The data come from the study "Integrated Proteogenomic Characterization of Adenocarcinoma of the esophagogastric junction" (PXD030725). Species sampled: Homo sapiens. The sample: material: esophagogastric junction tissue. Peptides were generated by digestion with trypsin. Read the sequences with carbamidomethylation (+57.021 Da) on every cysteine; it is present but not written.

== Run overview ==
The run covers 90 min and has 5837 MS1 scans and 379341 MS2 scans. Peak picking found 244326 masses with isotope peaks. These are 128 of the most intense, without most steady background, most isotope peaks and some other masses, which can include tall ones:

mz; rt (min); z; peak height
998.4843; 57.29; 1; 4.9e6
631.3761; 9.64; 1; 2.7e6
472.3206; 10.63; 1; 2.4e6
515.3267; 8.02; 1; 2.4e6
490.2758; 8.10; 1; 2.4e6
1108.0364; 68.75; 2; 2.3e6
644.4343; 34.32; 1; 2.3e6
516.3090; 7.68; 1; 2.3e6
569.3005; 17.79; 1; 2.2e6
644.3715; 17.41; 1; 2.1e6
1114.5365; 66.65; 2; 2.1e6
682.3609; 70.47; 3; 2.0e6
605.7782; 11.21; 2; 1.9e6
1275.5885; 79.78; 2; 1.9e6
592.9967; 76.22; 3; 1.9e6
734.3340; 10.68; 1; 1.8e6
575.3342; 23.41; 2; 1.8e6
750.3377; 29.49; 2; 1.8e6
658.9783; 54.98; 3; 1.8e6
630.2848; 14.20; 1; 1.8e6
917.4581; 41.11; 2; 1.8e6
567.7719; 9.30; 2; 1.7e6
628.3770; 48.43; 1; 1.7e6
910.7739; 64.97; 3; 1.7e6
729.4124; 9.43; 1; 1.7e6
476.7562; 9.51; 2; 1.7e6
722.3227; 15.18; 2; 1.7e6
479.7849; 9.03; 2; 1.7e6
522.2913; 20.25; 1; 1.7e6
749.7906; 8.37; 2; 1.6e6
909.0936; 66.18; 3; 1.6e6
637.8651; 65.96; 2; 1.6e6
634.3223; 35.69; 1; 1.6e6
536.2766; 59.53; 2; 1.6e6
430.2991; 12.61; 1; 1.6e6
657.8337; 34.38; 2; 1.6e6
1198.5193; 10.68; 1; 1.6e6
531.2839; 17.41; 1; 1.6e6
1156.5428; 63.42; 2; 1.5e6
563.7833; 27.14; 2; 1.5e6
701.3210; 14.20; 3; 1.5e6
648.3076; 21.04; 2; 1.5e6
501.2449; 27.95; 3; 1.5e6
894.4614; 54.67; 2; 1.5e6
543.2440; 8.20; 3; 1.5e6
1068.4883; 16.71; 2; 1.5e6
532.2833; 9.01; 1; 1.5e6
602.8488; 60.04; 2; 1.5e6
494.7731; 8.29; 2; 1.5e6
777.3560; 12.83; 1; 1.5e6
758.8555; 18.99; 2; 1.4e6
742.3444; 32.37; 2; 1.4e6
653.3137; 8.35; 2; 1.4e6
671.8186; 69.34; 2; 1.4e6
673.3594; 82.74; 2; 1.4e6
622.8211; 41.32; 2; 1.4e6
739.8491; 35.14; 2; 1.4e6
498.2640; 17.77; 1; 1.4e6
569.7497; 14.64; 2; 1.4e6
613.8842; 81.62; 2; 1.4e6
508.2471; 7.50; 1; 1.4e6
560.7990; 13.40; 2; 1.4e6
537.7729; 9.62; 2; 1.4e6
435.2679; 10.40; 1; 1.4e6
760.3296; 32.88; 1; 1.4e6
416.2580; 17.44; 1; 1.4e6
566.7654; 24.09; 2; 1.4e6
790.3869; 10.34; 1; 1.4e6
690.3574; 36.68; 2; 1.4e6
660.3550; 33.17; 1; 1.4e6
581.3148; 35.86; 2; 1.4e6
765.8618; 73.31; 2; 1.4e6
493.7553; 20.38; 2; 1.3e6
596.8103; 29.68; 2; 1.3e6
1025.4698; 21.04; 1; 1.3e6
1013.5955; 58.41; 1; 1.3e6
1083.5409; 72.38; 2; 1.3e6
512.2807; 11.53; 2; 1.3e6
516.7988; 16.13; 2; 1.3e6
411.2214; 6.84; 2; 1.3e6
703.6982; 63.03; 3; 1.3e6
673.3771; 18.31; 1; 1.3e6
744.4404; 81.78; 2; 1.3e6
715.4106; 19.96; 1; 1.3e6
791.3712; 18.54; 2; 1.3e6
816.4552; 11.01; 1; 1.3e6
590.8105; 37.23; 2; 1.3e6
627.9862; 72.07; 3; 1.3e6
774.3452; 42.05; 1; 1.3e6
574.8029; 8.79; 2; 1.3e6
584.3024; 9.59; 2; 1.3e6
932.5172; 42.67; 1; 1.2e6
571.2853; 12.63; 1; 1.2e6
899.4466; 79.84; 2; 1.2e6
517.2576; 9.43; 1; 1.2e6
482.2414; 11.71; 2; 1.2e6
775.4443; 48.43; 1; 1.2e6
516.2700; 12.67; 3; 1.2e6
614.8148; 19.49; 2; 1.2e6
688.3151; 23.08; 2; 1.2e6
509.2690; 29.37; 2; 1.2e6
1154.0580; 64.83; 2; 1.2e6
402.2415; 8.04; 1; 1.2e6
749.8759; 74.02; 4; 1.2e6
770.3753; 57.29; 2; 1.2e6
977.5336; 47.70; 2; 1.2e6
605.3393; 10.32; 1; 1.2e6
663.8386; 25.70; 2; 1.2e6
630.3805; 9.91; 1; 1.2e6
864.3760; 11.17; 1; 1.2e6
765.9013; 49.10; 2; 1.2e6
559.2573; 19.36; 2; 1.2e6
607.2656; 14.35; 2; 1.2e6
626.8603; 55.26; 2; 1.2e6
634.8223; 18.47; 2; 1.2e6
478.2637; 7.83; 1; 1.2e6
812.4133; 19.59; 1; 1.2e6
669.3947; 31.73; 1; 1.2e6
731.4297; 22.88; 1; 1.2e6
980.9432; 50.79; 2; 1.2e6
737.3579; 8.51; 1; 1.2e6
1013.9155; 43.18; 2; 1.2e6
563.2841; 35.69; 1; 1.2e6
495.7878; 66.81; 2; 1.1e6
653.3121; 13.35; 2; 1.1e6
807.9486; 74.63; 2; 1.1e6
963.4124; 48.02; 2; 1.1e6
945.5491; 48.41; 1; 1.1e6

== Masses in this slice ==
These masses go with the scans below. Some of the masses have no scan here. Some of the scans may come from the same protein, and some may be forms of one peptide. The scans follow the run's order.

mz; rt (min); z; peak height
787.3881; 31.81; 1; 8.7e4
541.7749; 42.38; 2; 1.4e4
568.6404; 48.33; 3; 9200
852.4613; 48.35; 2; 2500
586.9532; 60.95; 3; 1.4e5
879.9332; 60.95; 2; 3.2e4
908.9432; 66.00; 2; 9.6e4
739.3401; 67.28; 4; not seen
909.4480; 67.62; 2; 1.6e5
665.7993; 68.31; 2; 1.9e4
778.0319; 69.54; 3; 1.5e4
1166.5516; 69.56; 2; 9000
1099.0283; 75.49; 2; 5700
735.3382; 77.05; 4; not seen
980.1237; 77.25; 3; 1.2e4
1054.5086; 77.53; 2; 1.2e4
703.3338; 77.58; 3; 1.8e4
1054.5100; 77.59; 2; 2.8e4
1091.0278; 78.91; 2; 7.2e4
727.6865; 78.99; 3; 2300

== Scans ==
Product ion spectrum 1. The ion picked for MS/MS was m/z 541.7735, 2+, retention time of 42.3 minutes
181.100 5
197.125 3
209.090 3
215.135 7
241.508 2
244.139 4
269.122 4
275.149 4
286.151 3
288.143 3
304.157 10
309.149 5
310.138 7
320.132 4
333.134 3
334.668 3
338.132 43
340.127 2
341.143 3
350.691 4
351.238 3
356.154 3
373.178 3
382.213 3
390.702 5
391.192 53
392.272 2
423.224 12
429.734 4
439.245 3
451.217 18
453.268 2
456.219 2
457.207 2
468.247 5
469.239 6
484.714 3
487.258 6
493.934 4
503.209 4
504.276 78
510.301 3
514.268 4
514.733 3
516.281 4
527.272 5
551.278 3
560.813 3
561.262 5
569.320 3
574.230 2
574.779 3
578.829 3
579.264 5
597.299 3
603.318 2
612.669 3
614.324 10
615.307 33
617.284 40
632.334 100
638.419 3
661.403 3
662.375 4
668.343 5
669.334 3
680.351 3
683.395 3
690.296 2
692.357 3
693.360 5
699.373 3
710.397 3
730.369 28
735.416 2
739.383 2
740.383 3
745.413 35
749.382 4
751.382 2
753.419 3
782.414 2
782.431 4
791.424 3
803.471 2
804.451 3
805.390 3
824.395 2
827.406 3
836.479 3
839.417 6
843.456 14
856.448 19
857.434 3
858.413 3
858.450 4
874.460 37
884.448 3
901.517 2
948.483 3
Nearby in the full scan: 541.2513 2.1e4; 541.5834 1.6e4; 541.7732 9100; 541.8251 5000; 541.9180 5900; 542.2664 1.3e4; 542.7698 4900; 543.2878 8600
Marked peaks:
ion	m/z
y2 +ER	304.157
y3 +S	391.192
y4 +I	504.276
y5 +Q	632.334
y6 +L	745.413
y7 +E	874.460
b2 +[Gln->pyro-Glu]-QP	209.090
b3 +E	338.132
b4 +L	451.217
b6 +QI	692.357
y2-H2O	286.151
y3-H2O	373.178
y5-H2O	614.324
y5-NH3	615.307
y7-H2O	856.448
y7-NH3	857.434
b5-H2O	561.262
a2	181.100
a3	310.138
a4	423.224
Suggested sequence: [Gln->pyro-Glu]-QPELQISER (prob. 99%)

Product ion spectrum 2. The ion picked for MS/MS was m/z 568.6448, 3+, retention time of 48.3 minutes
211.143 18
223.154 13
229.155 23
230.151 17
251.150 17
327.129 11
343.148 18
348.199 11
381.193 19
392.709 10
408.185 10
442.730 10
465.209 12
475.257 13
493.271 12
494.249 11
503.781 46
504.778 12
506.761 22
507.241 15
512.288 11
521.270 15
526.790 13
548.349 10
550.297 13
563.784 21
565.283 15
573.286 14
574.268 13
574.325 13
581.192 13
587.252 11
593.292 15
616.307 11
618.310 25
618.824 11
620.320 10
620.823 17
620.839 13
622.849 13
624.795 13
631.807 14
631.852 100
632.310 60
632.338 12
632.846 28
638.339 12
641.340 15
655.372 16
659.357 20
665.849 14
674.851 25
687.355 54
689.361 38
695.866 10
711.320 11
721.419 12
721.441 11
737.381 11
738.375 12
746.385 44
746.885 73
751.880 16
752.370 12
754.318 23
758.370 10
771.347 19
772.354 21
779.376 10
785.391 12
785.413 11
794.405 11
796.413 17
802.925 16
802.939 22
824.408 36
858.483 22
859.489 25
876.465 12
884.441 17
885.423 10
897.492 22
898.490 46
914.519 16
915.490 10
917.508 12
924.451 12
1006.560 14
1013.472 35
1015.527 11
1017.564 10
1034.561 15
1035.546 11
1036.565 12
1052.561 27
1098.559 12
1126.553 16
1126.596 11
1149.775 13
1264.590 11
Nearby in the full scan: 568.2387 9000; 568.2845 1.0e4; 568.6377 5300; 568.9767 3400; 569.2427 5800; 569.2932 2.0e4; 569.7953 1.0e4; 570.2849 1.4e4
Marked peaks:
ion	m/z
y2 +PL	229.155
y6	721.419
y7 +H	858.483
y8 +G	915.490
y9 +H	1052.561
y9(2+)	526.790
y11(2+) +PI	631.852
y12(2+) +D	689.361
y13(2+) +N	746.385
y14(2+) +I	802.925
y2-H2O	211.143
y3-H2O	348.199
y8-H2O	897.492
y9-H2O	1034.561
y10-H2O(2+)	574.325
y11-H2O(2+)	622.849
y13-H2O(2+)	737.381
y14-NH3(2+)	794.405
b5-H2O	521.270
internal NDP	327.129
y13(2+)+i	746.885
Suggested sequence: VINDPIHGHIELHPL (prob. 99%)

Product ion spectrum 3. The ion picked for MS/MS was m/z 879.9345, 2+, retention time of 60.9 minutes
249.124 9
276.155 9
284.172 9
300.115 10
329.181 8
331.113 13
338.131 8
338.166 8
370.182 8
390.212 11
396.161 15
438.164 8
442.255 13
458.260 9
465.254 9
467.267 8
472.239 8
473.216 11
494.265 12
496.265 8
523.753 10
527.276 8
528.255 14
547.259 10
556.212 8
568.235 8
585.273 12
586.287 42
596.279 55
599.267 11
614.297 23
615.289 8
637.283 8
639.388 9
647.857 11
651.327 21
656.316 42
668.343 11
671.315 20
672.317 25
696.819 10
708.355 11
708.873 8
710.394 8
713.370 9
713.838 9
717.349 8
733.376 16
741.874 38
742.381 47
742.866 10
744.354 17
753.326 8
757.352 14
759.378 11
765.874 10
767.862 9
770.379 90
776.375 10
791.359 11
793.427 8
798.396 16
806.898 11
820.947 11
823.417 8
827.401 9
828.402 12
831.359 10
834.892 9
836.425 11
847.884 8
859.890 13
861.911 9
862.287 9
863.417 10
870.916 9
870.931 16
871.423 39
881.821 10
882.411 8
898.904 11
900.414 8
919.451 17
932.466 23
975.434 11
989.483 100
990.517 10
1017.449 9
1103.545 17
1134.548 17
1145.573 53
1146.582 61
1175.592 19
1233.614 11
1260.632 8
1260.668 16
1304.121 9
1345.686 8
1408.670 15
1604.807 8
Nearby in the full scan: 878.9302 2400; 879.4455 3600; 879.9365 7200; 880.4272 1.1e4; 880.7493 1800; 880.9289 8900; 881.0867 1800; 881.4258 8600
Marked peaks:
ion	m/z
y4	528.255
y5 +G	585.273
y6 +A	656.316
y8 +YL	932.466
y9 +G	989.483
y11 +GV	1145.573
y13 +SL	1345.686
y14(2+) +H	741.874
b5	614.297
b6 +G	671.315
b7 +V	770.379
b8 +G	827.401
b10 +YL	1103.545
b3-H2O	396.161
b5-H2O	596.279
a2	249.124
a7	742.381
precursor-H2O(2+)	870.931
precursor-NH3(2+)	871.423
y11+i	1146.582
Suggested sequence: FEHSLGVGYLAGCLVH (prob. 99%)

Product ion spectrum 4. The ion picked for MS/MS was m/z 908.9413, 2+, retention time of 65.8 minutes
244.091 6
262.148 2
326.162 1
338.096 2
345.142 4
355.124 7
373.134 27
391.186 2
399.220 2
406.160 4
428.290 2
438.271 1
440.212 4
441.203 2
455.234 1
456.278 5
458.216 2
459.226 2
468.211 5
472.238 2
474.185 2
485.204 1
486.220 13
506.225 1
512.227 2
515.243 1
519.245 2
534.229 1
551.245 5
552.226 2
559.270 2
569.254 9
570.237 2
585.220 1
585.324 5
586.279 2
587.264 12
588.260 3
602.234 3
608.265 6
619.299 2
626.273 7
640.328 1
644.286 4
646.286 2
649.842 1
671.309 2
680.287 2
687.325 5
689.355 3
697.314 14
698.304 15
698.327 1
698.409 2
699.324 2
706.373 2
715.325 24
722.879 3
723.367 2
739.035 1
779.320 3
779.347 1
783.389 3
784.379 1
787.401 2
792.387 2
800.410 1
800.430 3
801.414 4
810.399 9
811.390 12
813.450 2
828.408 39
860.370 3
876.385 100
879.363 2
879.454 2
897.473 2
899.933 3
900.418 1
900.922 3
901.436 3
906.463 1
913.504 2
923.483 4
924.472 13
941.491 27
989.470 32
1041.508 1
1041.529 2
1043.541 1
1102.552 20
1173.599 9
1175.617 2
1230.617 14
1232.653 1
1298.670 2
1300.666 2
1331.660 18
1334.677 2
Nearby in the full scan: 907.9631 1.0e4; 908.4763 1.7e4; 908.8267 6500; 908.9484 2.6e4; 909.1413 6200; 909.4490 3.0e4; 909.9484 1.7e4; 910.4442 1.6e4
Marked peaks:
ion	m/z
y2 +SR	262.148
y3 +E	391.186
y4 +D	506.225
y5 +L	619.299
y6 +C	779.347
y7 +P	876.385
y8 +L	989.470
y9 +L	1102.552
y10 +A	1173.599
y11 +G	1230.617
y12 +T	1331.660
y13(2+) +I	722.879
y14(2+) +E	787.401
b2 +EN	244.091
b3 +E	373.134
b4 +I	486.220
b5 +T	587.264
b6 +G	644.286
b7 +A	715.325
b8 +L	828.408
b9 +L	941.491
b3-H2O	355.124
b4-H2O	468.211
b5-H2O	569.254
b5-NH3	570.237
b6-H2O	626.273
b7-H2O	697.314
b7-NH3	698.304
b8-H2O	810.399
b8-NH3	811.390
b9-H2O	923.483
b9-NH3	924.472
a3	345.142
a5	559.270
a7	687.325
a8	800.410
precursor-H2O(2+)	899.933
precursor-NH3(2+)	900.418
precursor-NH3(2+)+i	900.922
Suggested sequence: ENEITGALLPCLDESR (prob. 99%)

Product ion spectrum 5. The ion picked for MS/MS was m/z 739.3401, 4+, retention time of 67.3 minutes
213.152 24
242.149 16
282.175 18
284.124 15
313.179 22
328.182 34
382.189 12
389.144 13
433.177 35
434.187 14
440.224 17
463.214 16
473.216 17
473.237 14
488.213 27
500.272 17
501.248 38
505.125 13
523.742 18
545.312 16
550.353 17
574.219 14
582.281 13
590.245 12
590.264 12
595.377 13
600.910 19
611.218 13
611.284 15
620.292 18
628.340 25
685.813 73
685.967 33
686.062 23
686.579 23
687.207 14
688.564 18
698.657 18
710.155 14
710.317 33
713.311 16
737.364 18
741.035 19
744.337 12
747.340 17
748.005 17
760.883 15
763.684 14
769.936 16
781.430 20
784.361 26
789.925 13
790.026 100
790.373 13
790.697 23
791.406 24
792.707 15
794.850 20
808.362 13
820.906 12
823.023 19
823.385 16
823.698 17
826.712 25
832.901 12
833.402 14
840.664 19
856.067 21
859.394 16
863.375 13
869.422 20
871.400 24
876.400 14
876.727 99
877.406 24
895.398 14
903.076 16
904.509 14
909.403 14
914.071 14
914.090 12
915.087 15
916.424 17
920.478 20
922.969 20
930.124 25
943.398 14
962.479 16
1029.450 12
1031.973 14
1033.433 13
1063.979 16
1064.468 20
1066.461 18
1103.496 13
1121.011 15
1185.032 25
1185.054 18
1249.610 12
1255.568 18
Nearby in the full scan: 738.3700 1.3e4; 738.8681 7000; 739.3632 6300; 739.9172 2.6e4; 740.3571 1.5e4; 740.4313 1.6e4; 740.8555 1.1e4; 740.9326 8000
Marked peaks:
ion	m/z
y7(2+)	433.177
y14(2+)	794.850
y15(2+) +H	863.375
y16(2+) +C	943.398
y18(3+) +GL	685.967
y19(2+) +A	1063.979
y20(3+) +I	747.340
y21(3+) +Q	790.026
y23(3+) +CV	876.400
y24(3+) +L	914.090
y24(4+)	685.813
b3 +DVL	328.182
b4 +C	488.213
y19-CH4SO(2+)	1031.973
y24(4+)+i	686.062
Suggested sequence: DVLCVQIAGLCHDLGHGPFSHM[Oxidation]FDGR (prob. 90%)

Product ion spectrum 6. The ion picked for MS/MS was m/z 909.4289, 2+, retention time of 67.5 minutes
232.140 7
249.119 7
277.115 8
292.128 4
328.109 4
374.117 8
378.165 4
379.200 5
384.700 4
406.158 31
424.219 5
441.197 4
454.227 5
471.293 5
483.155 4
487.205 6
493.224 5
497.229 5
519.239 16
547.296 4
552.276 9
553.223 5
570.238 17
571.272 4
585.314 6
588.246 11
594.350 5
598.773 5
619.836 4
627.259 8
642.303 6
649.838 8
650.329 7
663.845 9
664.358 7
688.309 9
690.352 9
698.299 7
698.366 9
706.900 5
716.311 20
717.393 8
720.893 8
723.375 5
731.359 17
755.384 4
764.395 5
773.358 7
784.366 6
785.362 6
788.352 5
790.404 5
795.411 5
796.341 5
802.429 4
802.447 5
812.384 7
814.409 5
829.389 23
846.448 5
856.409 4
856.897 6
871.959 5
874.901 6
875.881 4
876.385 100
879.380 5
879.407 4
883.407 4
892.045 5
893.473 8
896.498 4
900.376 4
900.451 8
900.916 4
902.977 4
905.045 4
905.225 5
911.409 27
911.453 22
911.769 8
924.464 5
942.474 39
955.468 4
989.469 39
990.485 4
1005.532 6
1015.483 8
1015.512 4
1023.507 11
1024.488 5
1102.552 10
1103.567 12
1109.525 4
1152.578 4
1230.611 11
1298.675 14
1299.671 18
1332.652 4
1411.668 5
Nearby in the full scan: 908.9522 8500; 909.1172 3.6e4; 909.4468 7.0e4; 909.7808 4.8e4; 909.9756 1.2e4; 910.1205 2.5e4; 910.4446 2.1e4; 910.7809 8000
Relative to scan 4, this peptide measures about 0.98 Da heavier. Recurring here: scan 4's y7, y8, y9 and y11. Moved by the same mass: scan 4's b3 to 374.117, b4 to 487.205, b5 to 588.246, b7 to 716.311, b8 to 829.389.
Marked peaks:
ion	m/z
y7	876.385
y8 +L	989.469
y9 +L	1102.552
y11 +GA	1230.611
b3 +EN[Deamidated]E	374.117
b4 +I	487.205
b5 +T	588.246
b7 +GA	716.311
b8 +L	829.389
b9 +L	942.474
b5-H2O	570.238
b6-H2O	627.259
b7-H2O	698.299
b9-H2O	924.464
a7	688.309
precursor-NH3(2+)	900.916
Suggested sequence: EN[Deamidated]EITGALLPCLDESR (prob. 80%)

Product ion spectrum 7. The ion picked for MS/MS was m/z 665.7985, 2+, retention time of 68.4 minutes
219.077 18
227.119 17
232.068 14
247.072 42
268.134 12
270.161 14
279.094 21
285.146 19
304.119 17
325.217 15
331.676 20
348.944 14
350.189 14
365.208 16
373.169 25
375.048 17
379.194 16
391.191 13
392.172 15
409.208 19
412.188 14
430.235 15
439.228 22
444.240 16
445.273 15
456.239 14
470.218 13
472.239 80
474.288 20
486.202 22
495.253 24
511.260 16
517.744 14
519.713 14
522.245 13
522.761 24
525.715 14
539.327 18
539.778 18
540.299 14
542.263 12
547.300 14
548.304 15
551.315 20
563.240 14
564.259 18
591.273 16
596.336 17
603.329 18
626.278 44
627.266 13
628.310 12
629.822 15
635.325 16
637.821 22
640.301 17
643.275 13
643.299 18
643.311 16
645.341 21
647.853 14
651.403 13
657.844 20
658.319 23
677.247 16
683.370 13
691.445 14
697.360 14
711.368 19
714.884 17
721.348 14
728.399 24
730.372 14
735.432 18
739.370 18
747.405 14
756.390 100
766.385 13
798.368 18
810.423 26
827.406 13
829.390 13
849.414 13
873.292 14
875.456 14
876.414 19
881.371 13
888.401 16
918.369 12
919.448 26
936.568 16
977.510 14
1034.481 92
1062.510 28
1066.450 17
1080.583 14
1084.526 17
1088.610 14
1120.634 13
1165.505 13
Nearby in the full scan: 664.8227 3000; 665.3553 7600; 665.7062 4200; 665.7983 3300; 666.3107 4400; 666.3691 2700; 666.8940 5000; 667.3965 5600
Marked peaks:
ion	m/z
b3 +DKE	373.169
b4 +V	472.239
b6 +GN	643.299
b7 +L	756.390
b8 +Y	919.448
b9 +D	1034.481
b9(2+)	517.744
b10 +M	1165.505
b5-H2O	511.260
b6-NH3	626.278
b7-NH3	739.370
a4	444.240
Suggested sequence: DKEVGNLYDMF (prob. 99%)

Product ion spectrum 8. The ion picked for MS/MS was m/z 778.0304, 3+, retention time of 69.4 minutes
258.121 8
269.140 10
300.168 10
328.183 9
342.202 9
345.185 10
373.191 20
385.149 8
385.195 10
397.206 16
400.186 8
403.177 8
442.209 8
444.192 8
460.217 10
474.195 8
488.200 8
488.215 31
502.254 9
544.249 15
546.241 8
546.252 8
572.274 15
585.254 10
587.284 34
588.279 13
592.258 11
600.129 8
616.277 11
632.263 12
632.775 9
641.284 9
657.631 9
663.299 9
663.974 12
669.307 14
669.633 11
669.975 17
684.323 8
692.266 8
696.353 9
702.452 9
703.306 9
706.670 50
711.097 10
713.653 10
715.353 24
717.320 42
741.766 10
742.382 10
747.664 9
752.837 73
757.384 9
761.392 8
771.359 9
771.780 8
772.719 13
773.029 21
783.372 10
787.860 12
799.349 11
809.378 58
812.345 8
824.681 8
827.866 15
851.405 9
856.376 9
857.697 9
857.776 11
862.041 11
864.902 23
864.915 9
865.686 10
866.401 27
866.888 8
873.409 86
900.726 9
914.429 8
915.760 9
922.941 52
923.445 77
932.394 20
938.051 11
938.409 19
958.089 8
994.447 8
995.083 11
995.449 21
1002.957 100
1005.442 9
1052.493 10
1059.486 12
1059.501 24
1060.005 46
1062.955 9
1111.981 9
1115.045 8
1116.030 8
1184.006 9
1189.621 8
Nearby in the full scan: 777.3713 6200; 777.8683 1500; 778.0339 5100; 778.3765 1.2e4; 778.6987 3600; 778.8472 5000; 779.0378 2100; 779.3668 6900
Against scan 5, this peptide measures about 622.26 Da lighter. Recurring here: scan 5's b3 and b4. Shifted by that mass, divided by the ion's charge: that scan's y16(2+) to 632.263 (y11(2+) here), y19(2+) to 752.837 (y14(2+) here), y24(3+) to 706.670 (y19(3+) here).
Marked peaks:
ion	m/z
y5	544.249
y8 +LGH	851.405
y11(2+) +CHD	632.263
y13(2+) +GL	717.320
y14(2+) +A	752.837
y15(2+) +I	809.378
y16(2+) +Q	873.409
y17(2+) +V	922.941
y18(2+) +C	1002.957
y19(2+) +L	1059.501
y19(3+)	706.670
b3 +DVL	328.183
b4 +C	488.215
b5 +V	587.284
b17(2+)	923.445
y6-H2O	663.299
y16-NH3(2+)	864.902
y18-NH3(2+)	994.447
b17-H2O(2+)	914.429
a4	460.217
internal VLC	373.191
y19(2+)+i	1060.005
Suggested sequence: DVLCVQIAGLCHDLGHGPFSH (prob. 99%)

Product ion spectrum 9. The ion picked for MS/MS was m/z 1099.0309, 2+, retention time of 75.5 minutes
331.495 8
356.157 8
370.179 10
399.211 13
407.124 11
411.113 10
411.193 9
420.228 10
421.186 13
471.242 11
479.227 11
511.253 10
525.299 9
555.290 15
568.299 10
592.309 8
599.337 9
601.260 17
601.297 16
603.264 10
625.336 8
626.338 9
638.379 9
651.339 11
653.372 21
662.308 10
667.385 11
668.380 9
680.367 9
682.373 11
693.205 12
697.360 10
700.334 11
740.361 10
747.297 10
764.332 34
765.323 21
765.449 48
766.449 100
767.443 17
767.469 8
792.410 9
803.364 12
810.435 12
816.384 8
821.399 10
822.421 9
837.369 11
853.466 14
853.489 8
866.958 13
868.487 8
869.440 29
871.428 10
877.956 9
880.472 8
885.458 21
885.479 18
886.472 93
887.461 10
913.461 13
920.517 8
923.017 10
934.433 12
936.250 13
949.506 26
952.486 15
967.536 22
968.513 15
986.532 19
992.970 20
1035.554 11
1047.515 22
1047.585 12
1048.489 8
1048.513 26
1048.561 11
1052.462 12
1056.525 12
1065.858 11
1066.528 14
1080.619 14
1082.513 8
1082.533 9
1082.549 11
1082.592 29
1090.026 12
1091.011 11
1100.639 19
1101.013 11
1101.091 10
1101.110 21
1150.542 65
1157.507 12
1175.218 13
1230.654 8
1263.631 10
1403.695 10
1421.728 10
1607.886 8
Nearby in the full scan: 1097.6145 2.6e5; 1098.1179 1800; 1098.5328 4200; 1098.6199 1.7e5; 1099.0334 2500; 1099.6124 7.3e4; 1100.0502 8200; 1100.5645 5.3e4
Marked peaks:
ion	m/z
y5	680.367
y9	1150.542
y10 +I	1263.631
b5	601.260
b6 +Y	764.332
b8 +GL	934.433
b9 +I	1047.515
b6-NH3	747.297
precursor-H2O(2+)	1090.026
b9+i	1048.513
Suggested sequence: PVM[Oxidation]EQYGLIPEEDICFIK (prob. 55%); else P[Oxidation]VMEQYGLIPEEDICFIK (prob. 20%)
The site of the modification is ambiguous.

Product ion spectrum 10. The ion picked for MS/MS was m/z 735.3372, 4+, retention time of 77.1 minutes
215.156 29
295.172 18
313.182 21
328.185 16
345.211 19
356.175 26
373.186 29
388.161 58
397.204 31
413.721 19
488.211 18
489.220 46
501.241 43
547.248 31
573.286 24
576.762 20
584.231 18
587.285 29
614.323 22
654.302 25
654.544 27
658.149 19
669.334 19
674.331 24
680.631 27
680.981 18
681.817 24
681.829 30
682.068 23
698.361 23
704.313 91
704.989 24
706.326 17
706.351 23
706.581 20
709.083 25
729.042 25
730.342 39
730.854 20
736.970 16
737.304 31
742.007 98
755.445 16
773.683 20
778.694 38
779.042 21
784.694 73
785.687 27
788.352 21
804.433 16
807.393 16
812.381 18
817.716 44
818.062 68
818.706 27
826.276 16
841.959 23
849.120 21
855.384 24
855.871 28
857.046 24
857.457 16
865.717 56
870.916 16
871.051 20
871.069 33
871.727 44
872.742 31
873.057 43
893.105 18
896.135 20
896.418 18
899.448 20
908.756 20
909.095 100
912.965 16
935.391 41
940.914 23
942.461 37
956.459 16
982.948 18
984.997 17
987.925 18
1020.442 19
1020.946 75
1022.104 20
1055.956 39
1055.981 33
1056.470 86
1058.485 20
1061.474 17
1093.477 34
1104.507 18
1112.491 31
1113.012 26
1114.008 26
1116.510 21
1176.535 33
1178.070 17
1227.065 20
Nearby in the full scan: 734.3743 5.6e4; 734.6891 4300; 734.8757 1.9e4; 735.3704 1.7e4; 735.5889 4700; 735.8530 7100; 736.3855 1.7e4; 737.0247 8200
Relative to scan 5, the neutral mass is about 16.01 Da lighter. Recurring here: that scan's b3 and b4. Shifted by that mass, divided by the ion's charge: that scan's y15(2+) to 855.384, y16(2+) to 935.391, y18(3+) to 680.631, y19(2+) to 1055.981, y20(3+) to 742.007.
Marked peaks:
ion	m/z
y9	1093.477
y9(2+)	547.248
y15(2+)	855.384
y16(2+) +C	935.391
y18(2+) +GL	1020.442
y18(3+)	680.631
y19(2+) +A	1055.981
y19(3+)	704.313
y20(2+) +I	1112.491
y20(3+)	742.007
y21(2+) +Q	1176.535
y21(3+)	784.694
y22(3+) +V	817.716
y23(3+) +C	871.069
y24(3+) +L	908.756
y24(4+)	681.817
y25(4+) +V	706.581
b3 +DVL	328.185
b4 +C	488.211
b5 +V	587.285
b8 +QIA	899.448
y17-H2O(2+)	982.948
precursor-H2O(4+)	730.854
internal VLC	373.186
internal CVQ	388.161
y24(4+)+i	682.068
Suggested sequence: DVLCVQIAGLCHDLGHGPFSHMFDGR (prob. 90%)

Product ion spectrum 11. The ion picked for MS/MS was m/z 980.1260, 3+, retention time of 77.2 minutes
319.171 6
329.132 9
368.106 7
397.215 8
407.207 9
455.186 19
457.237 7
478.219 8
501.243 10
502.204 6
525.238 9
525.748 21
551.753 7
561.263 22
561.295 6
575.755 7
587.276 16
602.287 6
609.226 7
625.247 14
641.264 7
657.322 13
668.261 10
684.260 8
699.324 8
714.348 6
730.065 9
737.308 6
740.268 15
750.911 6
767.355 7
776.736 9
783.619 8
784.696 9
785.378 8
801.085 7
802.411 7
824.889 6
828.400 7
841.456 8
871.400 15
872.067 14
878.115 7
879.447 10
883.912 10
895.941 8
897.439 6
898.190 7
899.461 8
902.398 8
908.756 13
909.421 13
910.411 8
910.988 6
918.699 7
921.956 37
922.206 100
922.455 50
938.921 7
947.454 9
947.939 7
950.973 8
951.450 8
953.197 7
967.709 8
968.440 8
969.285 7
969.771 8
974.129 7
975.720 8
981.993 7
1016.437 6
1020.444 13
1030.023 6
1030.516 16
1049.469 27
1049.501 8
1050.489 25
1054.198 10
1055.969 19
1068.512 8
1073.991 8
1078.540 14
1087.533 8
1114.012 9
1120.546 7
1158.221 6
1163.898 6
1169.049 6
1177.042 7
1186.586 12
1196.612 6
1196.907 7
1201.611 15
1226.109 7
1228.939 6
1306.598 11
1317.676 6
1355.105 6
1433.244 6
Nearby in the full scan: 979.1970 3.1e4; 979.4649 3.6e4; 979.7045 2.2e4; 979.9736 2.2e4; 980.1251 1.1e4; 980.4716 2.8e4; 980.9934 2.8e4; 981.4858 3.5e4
The same neutral mass as scan 10, in a different charge state and at about the same time. Recurring here: scan 10's b5, b8, y18(2+), y19(2+) and y24(3+).
Marked peaks:
ion	m/z
y10(2+)	575.755
y18(2+)	1020.444
y19(2+) +A	1055.969
y24(3+)	908.756
b5	587.276
b8 +QIA	899.461
Suggested sequence: DVLCVQIAGLCHDLGHGPFSHMFDGR (prob. 60%)

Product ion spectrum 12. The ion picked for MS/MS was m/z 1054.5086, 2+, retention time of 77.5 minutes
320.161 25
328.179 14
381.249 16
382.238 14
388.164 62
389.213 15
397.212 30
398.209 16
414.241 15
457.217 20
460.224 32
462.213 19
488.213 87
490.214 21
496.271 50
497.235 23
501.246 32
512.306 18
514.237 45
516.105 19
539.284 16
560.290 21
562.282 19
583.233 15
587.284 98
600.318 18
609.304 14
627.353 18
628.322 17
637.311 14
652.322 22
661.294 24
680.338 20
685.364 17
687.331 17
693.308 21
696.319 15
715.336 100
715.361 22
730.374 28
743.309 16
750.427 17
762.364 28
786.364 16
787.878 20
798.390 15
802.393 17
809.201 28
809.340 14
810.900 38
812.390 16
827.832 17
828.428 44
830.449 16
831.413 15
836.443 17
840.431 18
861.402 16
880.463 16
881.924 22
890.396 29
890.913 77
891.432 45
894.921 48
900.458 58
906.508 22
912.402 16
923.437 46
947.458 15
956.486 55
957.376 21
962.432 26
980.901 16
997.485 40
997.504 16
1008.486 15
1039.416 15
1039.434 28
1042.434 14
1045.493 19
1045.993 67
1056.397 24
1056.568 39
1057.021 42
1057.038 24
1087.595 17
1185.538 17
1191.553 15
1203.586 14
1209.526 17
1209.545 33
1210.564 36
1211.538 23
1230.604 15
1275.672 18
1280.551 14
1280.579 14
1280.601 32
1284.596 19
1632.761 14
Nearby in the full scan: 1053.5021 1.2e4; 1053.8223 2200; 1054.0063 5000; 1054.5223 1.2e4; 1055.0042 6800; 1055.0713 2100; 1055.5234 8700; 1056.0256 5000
Compared with scan 8, the neutral mass is about 224.07 Da lighter. Shared peaks include that scan's b4, b5 and b17(2+). Shifted by that mass, divided by the ion's charge: that scan's y17(2+) to 810.900 (y15(2+) here), y18(2+) to 890.913 (y16(2+) here), y19(2+) to 947.458 (y17(2+) here).
Marked peaks:
ion	m/z
y3 +GPF	320.161
y4 +H	457.217
y5 +G	514.237
y9	1039.434
y11 +GL	1209.545
y12 +A	1280.579
y15(2+) +VQI	810.900
y16(2+) +C	890.913
y17(2+) +L	947.458
b4	488.213
b5 +V	587.284
b6 +Q	715.336
b7 +I	828.428
b9 +AG	956.486
b16(2+)	894.921
b17(2+) +G	923.437
y8-H2O	861.402
y11-H2O	1191.553
y15-NH3(2+)	802.393
y16-H2O(2+)	881.924
a4	460.224
precursor-H2O(2+)	1045.493
precursor-NH3(2+)	1045.993
internal CVQ	388.164
internal LCVQ	501.246
Suggested sequence: DVLCVQIAGLCHDLGHGPF (prob. 99%)

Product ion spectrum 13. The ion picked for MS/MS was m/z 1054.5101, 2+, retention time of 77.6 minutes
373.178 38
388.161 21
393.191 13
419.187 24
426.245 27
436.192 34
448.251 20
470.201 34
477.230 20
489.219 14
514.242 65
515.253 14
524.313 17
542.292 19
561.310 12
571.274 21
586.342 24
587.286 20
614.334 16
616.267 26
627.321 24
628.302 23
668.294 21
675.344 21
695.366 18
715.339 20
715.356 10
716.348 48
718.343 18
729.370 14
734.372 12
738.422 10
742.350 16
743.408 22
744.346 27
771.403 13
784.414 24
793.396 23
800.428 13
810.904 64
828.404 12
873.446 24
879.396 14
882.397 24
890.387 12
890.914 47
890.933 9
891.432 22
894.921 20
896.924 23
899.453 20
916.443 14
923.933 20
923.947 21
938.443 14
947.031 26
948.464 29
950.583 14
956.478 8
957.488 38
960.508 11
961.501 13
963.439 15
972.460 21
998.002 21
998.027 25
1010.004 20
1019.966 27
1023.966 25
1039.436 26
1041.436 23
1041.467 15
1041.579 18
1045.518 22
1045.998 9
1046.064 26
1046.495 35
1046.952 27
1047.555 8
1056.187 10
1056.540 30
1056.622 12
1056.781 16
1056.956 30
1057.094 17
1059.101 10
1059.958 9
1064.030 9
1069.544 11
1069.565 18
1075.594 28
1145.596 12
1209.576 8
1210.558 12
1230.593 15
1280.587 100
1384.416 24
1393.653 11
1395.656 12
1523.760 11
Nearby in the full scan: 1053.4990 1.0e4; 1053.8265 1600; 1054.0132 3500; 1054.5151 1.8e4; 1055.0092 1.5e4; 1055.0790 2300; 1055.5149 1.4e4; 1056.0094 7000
The same precursor as scan 12 and at about the same time. Shared peaks include scan 12's b6, b9, b16(2+), y5, y9, y12, y15(2+) and y16(2+).
Marked peaks:
ion	m/z
y5	514.242
y6 +L	627.321
y7 +D	742.350
y8 +H	879.396
y9 +C	1039.436
y12 +AGL	1280.587
y13 +I	1393.653
y15(2+) +VQ	810.904
y16(2+) +C	890.914
b5	587.286
b6 +Q	715.339
b8 +IA	899.453
b9 +G	956.478
b10 +L	1069.565
b16(2+)	894.921
y16-NH3(2+)	882.397
y17-H2O(2+)	938.443
b4-H2O	470.201
b18-NH3(2+)	963.439
precursor-H2O(2+)	1045.518
precursor-NH3(2+)	1045.998
internal CVQ	388.161
Suggested sequence: DVLCVQIAGLCHDLGHGPF (prob. 99%)

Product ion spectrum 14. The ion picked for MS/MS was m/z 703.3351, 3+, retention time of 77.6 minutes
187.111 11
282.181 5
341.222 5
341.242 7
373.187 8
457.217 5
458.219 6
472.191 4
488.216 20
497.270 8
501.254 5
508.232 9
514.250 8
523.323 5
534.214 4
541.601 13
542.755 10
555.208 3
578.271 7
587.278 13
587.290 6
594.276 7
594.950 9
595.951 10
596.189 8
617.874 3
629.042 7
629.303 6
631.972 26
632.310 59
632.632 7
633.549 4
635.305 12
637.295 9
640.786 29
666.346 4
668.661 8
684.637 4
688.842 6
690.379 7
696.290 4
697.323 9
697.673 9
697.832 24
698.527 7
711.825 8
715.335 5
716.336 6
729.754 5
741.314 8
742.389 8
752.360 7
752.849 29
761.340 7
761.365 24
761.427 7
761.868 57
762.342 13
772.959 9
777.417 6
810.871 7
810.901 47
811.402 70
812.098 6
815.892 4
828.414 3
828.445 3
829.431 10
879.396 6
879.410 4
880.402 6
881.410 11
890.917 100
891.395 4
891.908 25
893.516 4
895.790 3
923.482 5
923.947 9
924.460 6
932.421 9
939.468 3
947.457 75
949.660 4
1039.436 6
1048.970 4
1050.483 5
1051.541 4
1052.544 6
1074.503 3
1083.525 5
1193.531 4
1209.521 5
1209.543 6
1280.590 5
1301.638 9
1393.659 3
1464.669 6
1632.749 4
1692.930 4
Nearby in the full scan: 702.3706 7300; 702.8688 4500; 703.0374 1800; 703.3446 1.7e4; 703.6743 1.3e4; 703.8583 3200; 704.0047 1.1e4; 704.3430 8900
The same neutral mass as scan 12, at another charge and at about the same time. The peaks in common include that scan's b7, y4, y9, y11, y12, y15(2+), y16(2+) and y17(2+).
Marked peaks:
ion	m/z
y4	457.217
y8	879.410
y9 +C	1039.436
y11 +GL	1209.543
y12 +A	1280.590
y12(2+)	640.786
y13 +I	1393.659
y14(2+) +Q	761.365
y15(2+) +V	810.901
y16(2+) +C	890.917
y16(3+)	594.276
y17(2+) +L	947.457
y17(3+)	631.972
b4	488.216
b5 +V	587.290
b6 +Q	715.335
b7 +I	828.414
y14-H2O(2+)	752.360
y14-NH3(2+)	752.849
b7-NH3	811.402
b9-NH3	939.468
b10-H2O	1051.541
b10-NH3	1052.544
b13-NH3	1464.669
a2	187.111
precursor-H2O(3+)	697.323
precursor-NH3(3+)	697.673
internal VLC	373.187
Suggested sequence: DVLCVQIAGLCHDLGHGPF (prob. 99%)

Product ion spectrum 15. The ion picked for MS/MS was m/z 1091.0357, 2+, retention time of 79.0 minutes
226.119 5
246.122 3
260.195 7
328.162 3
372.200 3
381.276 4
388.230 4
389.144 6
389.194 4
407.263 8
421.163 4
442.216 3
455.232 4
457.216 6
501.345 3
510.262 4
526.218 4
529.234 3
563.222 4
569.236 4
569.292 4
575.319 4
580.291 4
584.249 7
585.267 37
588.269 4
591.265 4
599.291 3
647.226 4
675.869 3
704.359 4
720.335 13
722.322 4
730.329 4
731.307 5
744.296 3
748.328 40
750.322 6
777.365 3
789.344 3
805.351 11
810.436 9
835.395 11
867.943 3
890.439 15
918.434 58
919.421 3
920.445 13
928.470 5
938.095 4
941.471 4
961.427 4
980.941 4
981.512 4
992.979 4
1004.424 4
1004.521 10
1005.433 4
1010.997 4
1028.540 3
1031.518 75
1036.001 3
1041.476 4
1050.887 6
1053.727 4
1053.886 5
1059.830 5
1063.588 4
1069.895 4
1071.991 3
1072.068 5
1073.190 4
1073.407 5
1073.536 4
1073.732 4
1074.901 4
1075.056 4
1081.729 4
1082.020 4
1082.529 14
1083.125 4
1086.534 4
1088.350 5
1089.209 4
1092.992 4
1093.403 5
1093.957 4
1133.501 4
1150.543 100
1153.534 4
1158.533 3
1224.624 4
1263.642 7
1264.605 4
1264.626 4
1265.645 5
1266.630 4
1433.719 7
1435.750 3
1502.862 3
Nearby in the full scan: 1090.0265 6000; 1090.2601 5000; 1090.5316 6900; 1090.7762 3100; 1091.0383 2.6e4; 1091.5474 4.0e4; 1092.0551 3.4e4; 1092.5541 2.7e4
Marked peaks:
ion	m/z
y2 +IK	260.195
y3 +F	407.263
y9	1150.543
y12 +GLI	1433.719
y16(2+)	992.979
b5	585.267
b6 +Y	748.328
b7 +G	805.351
b8 +L	918.434
b9 +I	1031.518
y9-NH3	1133.501
b6-NH3	731.307
a6	720.335
a8	890.439
precursor-H2O(2+)	1082.020
internal MEQ	389.144
internal PEEDI	584.249
Suggested sequence: PVMEQYGLIPEEDICFIK (prob. 99%)

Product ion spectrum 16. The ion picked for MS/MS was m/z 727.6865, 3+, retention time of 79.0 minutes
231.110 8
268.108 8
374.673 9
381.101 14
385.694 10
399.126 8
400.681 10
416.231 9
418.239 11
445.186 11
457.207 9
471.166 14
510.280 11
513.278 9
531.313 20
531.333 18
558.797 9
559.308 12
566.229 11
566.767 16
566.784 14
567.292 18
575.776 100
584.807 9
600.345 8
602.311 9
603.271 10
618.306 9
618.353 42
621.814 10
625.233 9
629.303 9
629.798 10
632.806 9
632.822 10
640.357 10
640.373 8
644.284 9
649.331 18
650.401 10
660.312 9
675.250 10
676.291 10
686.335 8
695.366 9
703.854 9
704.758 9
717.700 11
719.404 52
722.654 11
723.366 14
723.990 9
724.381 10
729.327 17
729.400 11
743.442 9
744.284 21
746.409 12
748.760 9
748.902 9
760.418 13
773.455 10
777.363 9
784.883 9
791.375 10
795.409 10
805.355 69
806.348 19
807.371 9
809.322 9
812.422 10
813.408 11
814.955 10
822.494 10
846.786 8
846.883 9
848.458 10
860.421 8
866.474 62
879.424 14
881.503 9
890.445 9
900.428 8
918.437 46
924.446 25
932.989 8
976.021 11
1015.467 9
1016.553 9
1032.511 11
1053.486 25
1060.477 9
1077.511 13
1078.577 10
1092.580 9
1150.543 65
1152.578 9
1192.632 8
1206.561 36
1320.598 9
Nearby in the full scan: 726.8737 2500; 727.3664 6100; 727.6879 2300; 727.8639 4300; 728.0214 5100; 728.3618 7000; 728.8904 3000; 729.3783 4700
Same neutral mass as scan 15, in a different charge state and at about the same time. The peaks in common include scan 15's b7, b8 and y9.
Marked peaks:
ion	m/z
y4	567.292
y6 +DI	795.409
y7 +E	924.446
y8 +E	1053.486
y9 +P	1150.543
y9(2+)	575.776
b4	457.207
b7 +QYG	805.355
b8 +L	918.437
y9-H2O(2+)	566.767
b8-H2O	900.428
a7	777.363
a8	890.445
internal PEEDIC	744.284
Suggested sequence: PVMEQYGLIPEEDICFIK (prob. 90%)

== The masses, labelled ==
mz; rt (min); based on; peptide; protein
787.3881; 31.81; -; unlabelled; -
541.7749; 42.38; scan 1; [Gln->pyro-Glu]-QPELQISER; SAMHD1
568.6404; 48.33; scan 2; VINDPIHGHIELHPL; SAMHD1
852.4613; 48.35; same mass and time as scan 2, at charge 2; VINDPIHGHIELHPL; SAMHD1
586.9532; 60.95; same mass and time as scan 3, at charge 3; FEHSLGVGYLAGCLVH; SAMHD1
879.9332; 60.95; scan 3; FEHSLGVGYLAGCLVH; SAMHD1
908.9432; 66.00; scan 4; ENEITGALLPCLDESR; SAMHD1
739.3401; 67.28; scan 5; DVLCVQIAGLCHDLGHGPFSHM[Oxidation]FDGR; SAMHD1
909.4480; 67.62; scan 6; EN[Deamidated]EITGALLPCLDESR (uncertain); SAMHD1, if the peptide is right
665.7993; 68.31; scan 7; DKEVGNLYDMF; SAMHD1
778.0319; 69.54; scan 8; DVLCVQIAGLCHDLGHGPFSH; SAMHD1
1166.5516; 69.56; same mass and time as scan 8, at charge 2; DVLCVQIAGLCHDLGHGPFSH; SAMHD1
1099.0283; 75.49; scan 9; PVM[Oxidation]EQYGLIPEEDICFIK (uncertain); SAMHD1, if the peptide is right
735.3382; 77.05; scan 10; DVLCVQIAGLCHDLGHGPFSHMFDGR; SAMHD1
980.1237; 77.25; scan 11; DVLCVQIAGLCHDLGHGPFSHMFDGR (uncertain); SAMHD1, if the peptide is right
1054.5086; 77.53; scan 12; DVLCVQIAGLCHDLGHGPF; SAMHD1
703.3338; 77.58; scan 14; DVLCVQIAGLCHDLGHGPF; SAMHD1
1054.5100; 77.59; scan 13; DVLCVQIAGLCHDLGHGPF; SAMHD1
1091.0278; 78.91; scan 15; PVMEQYGLIPEEDICFIK; SAMHD1
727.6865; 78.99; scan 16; PVMEQYGLIPEEDICFIK; SAMHD1

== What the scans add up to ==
- Scans 1, 2, 3, 4, 5, 7, 8, 10, 12, 13, 14, 15 and 16: 9 peptides of Deoxynucleoside triphosphate triphosphohydrolase SAMHD1 (SAMHD1, Q9Y3Z3). These scans cover residues 70-85, 117-131, 165-180, 186-220, 252-269 and 353-363 of its 626 residues. Scans 6, 9 and 11 may belong here too.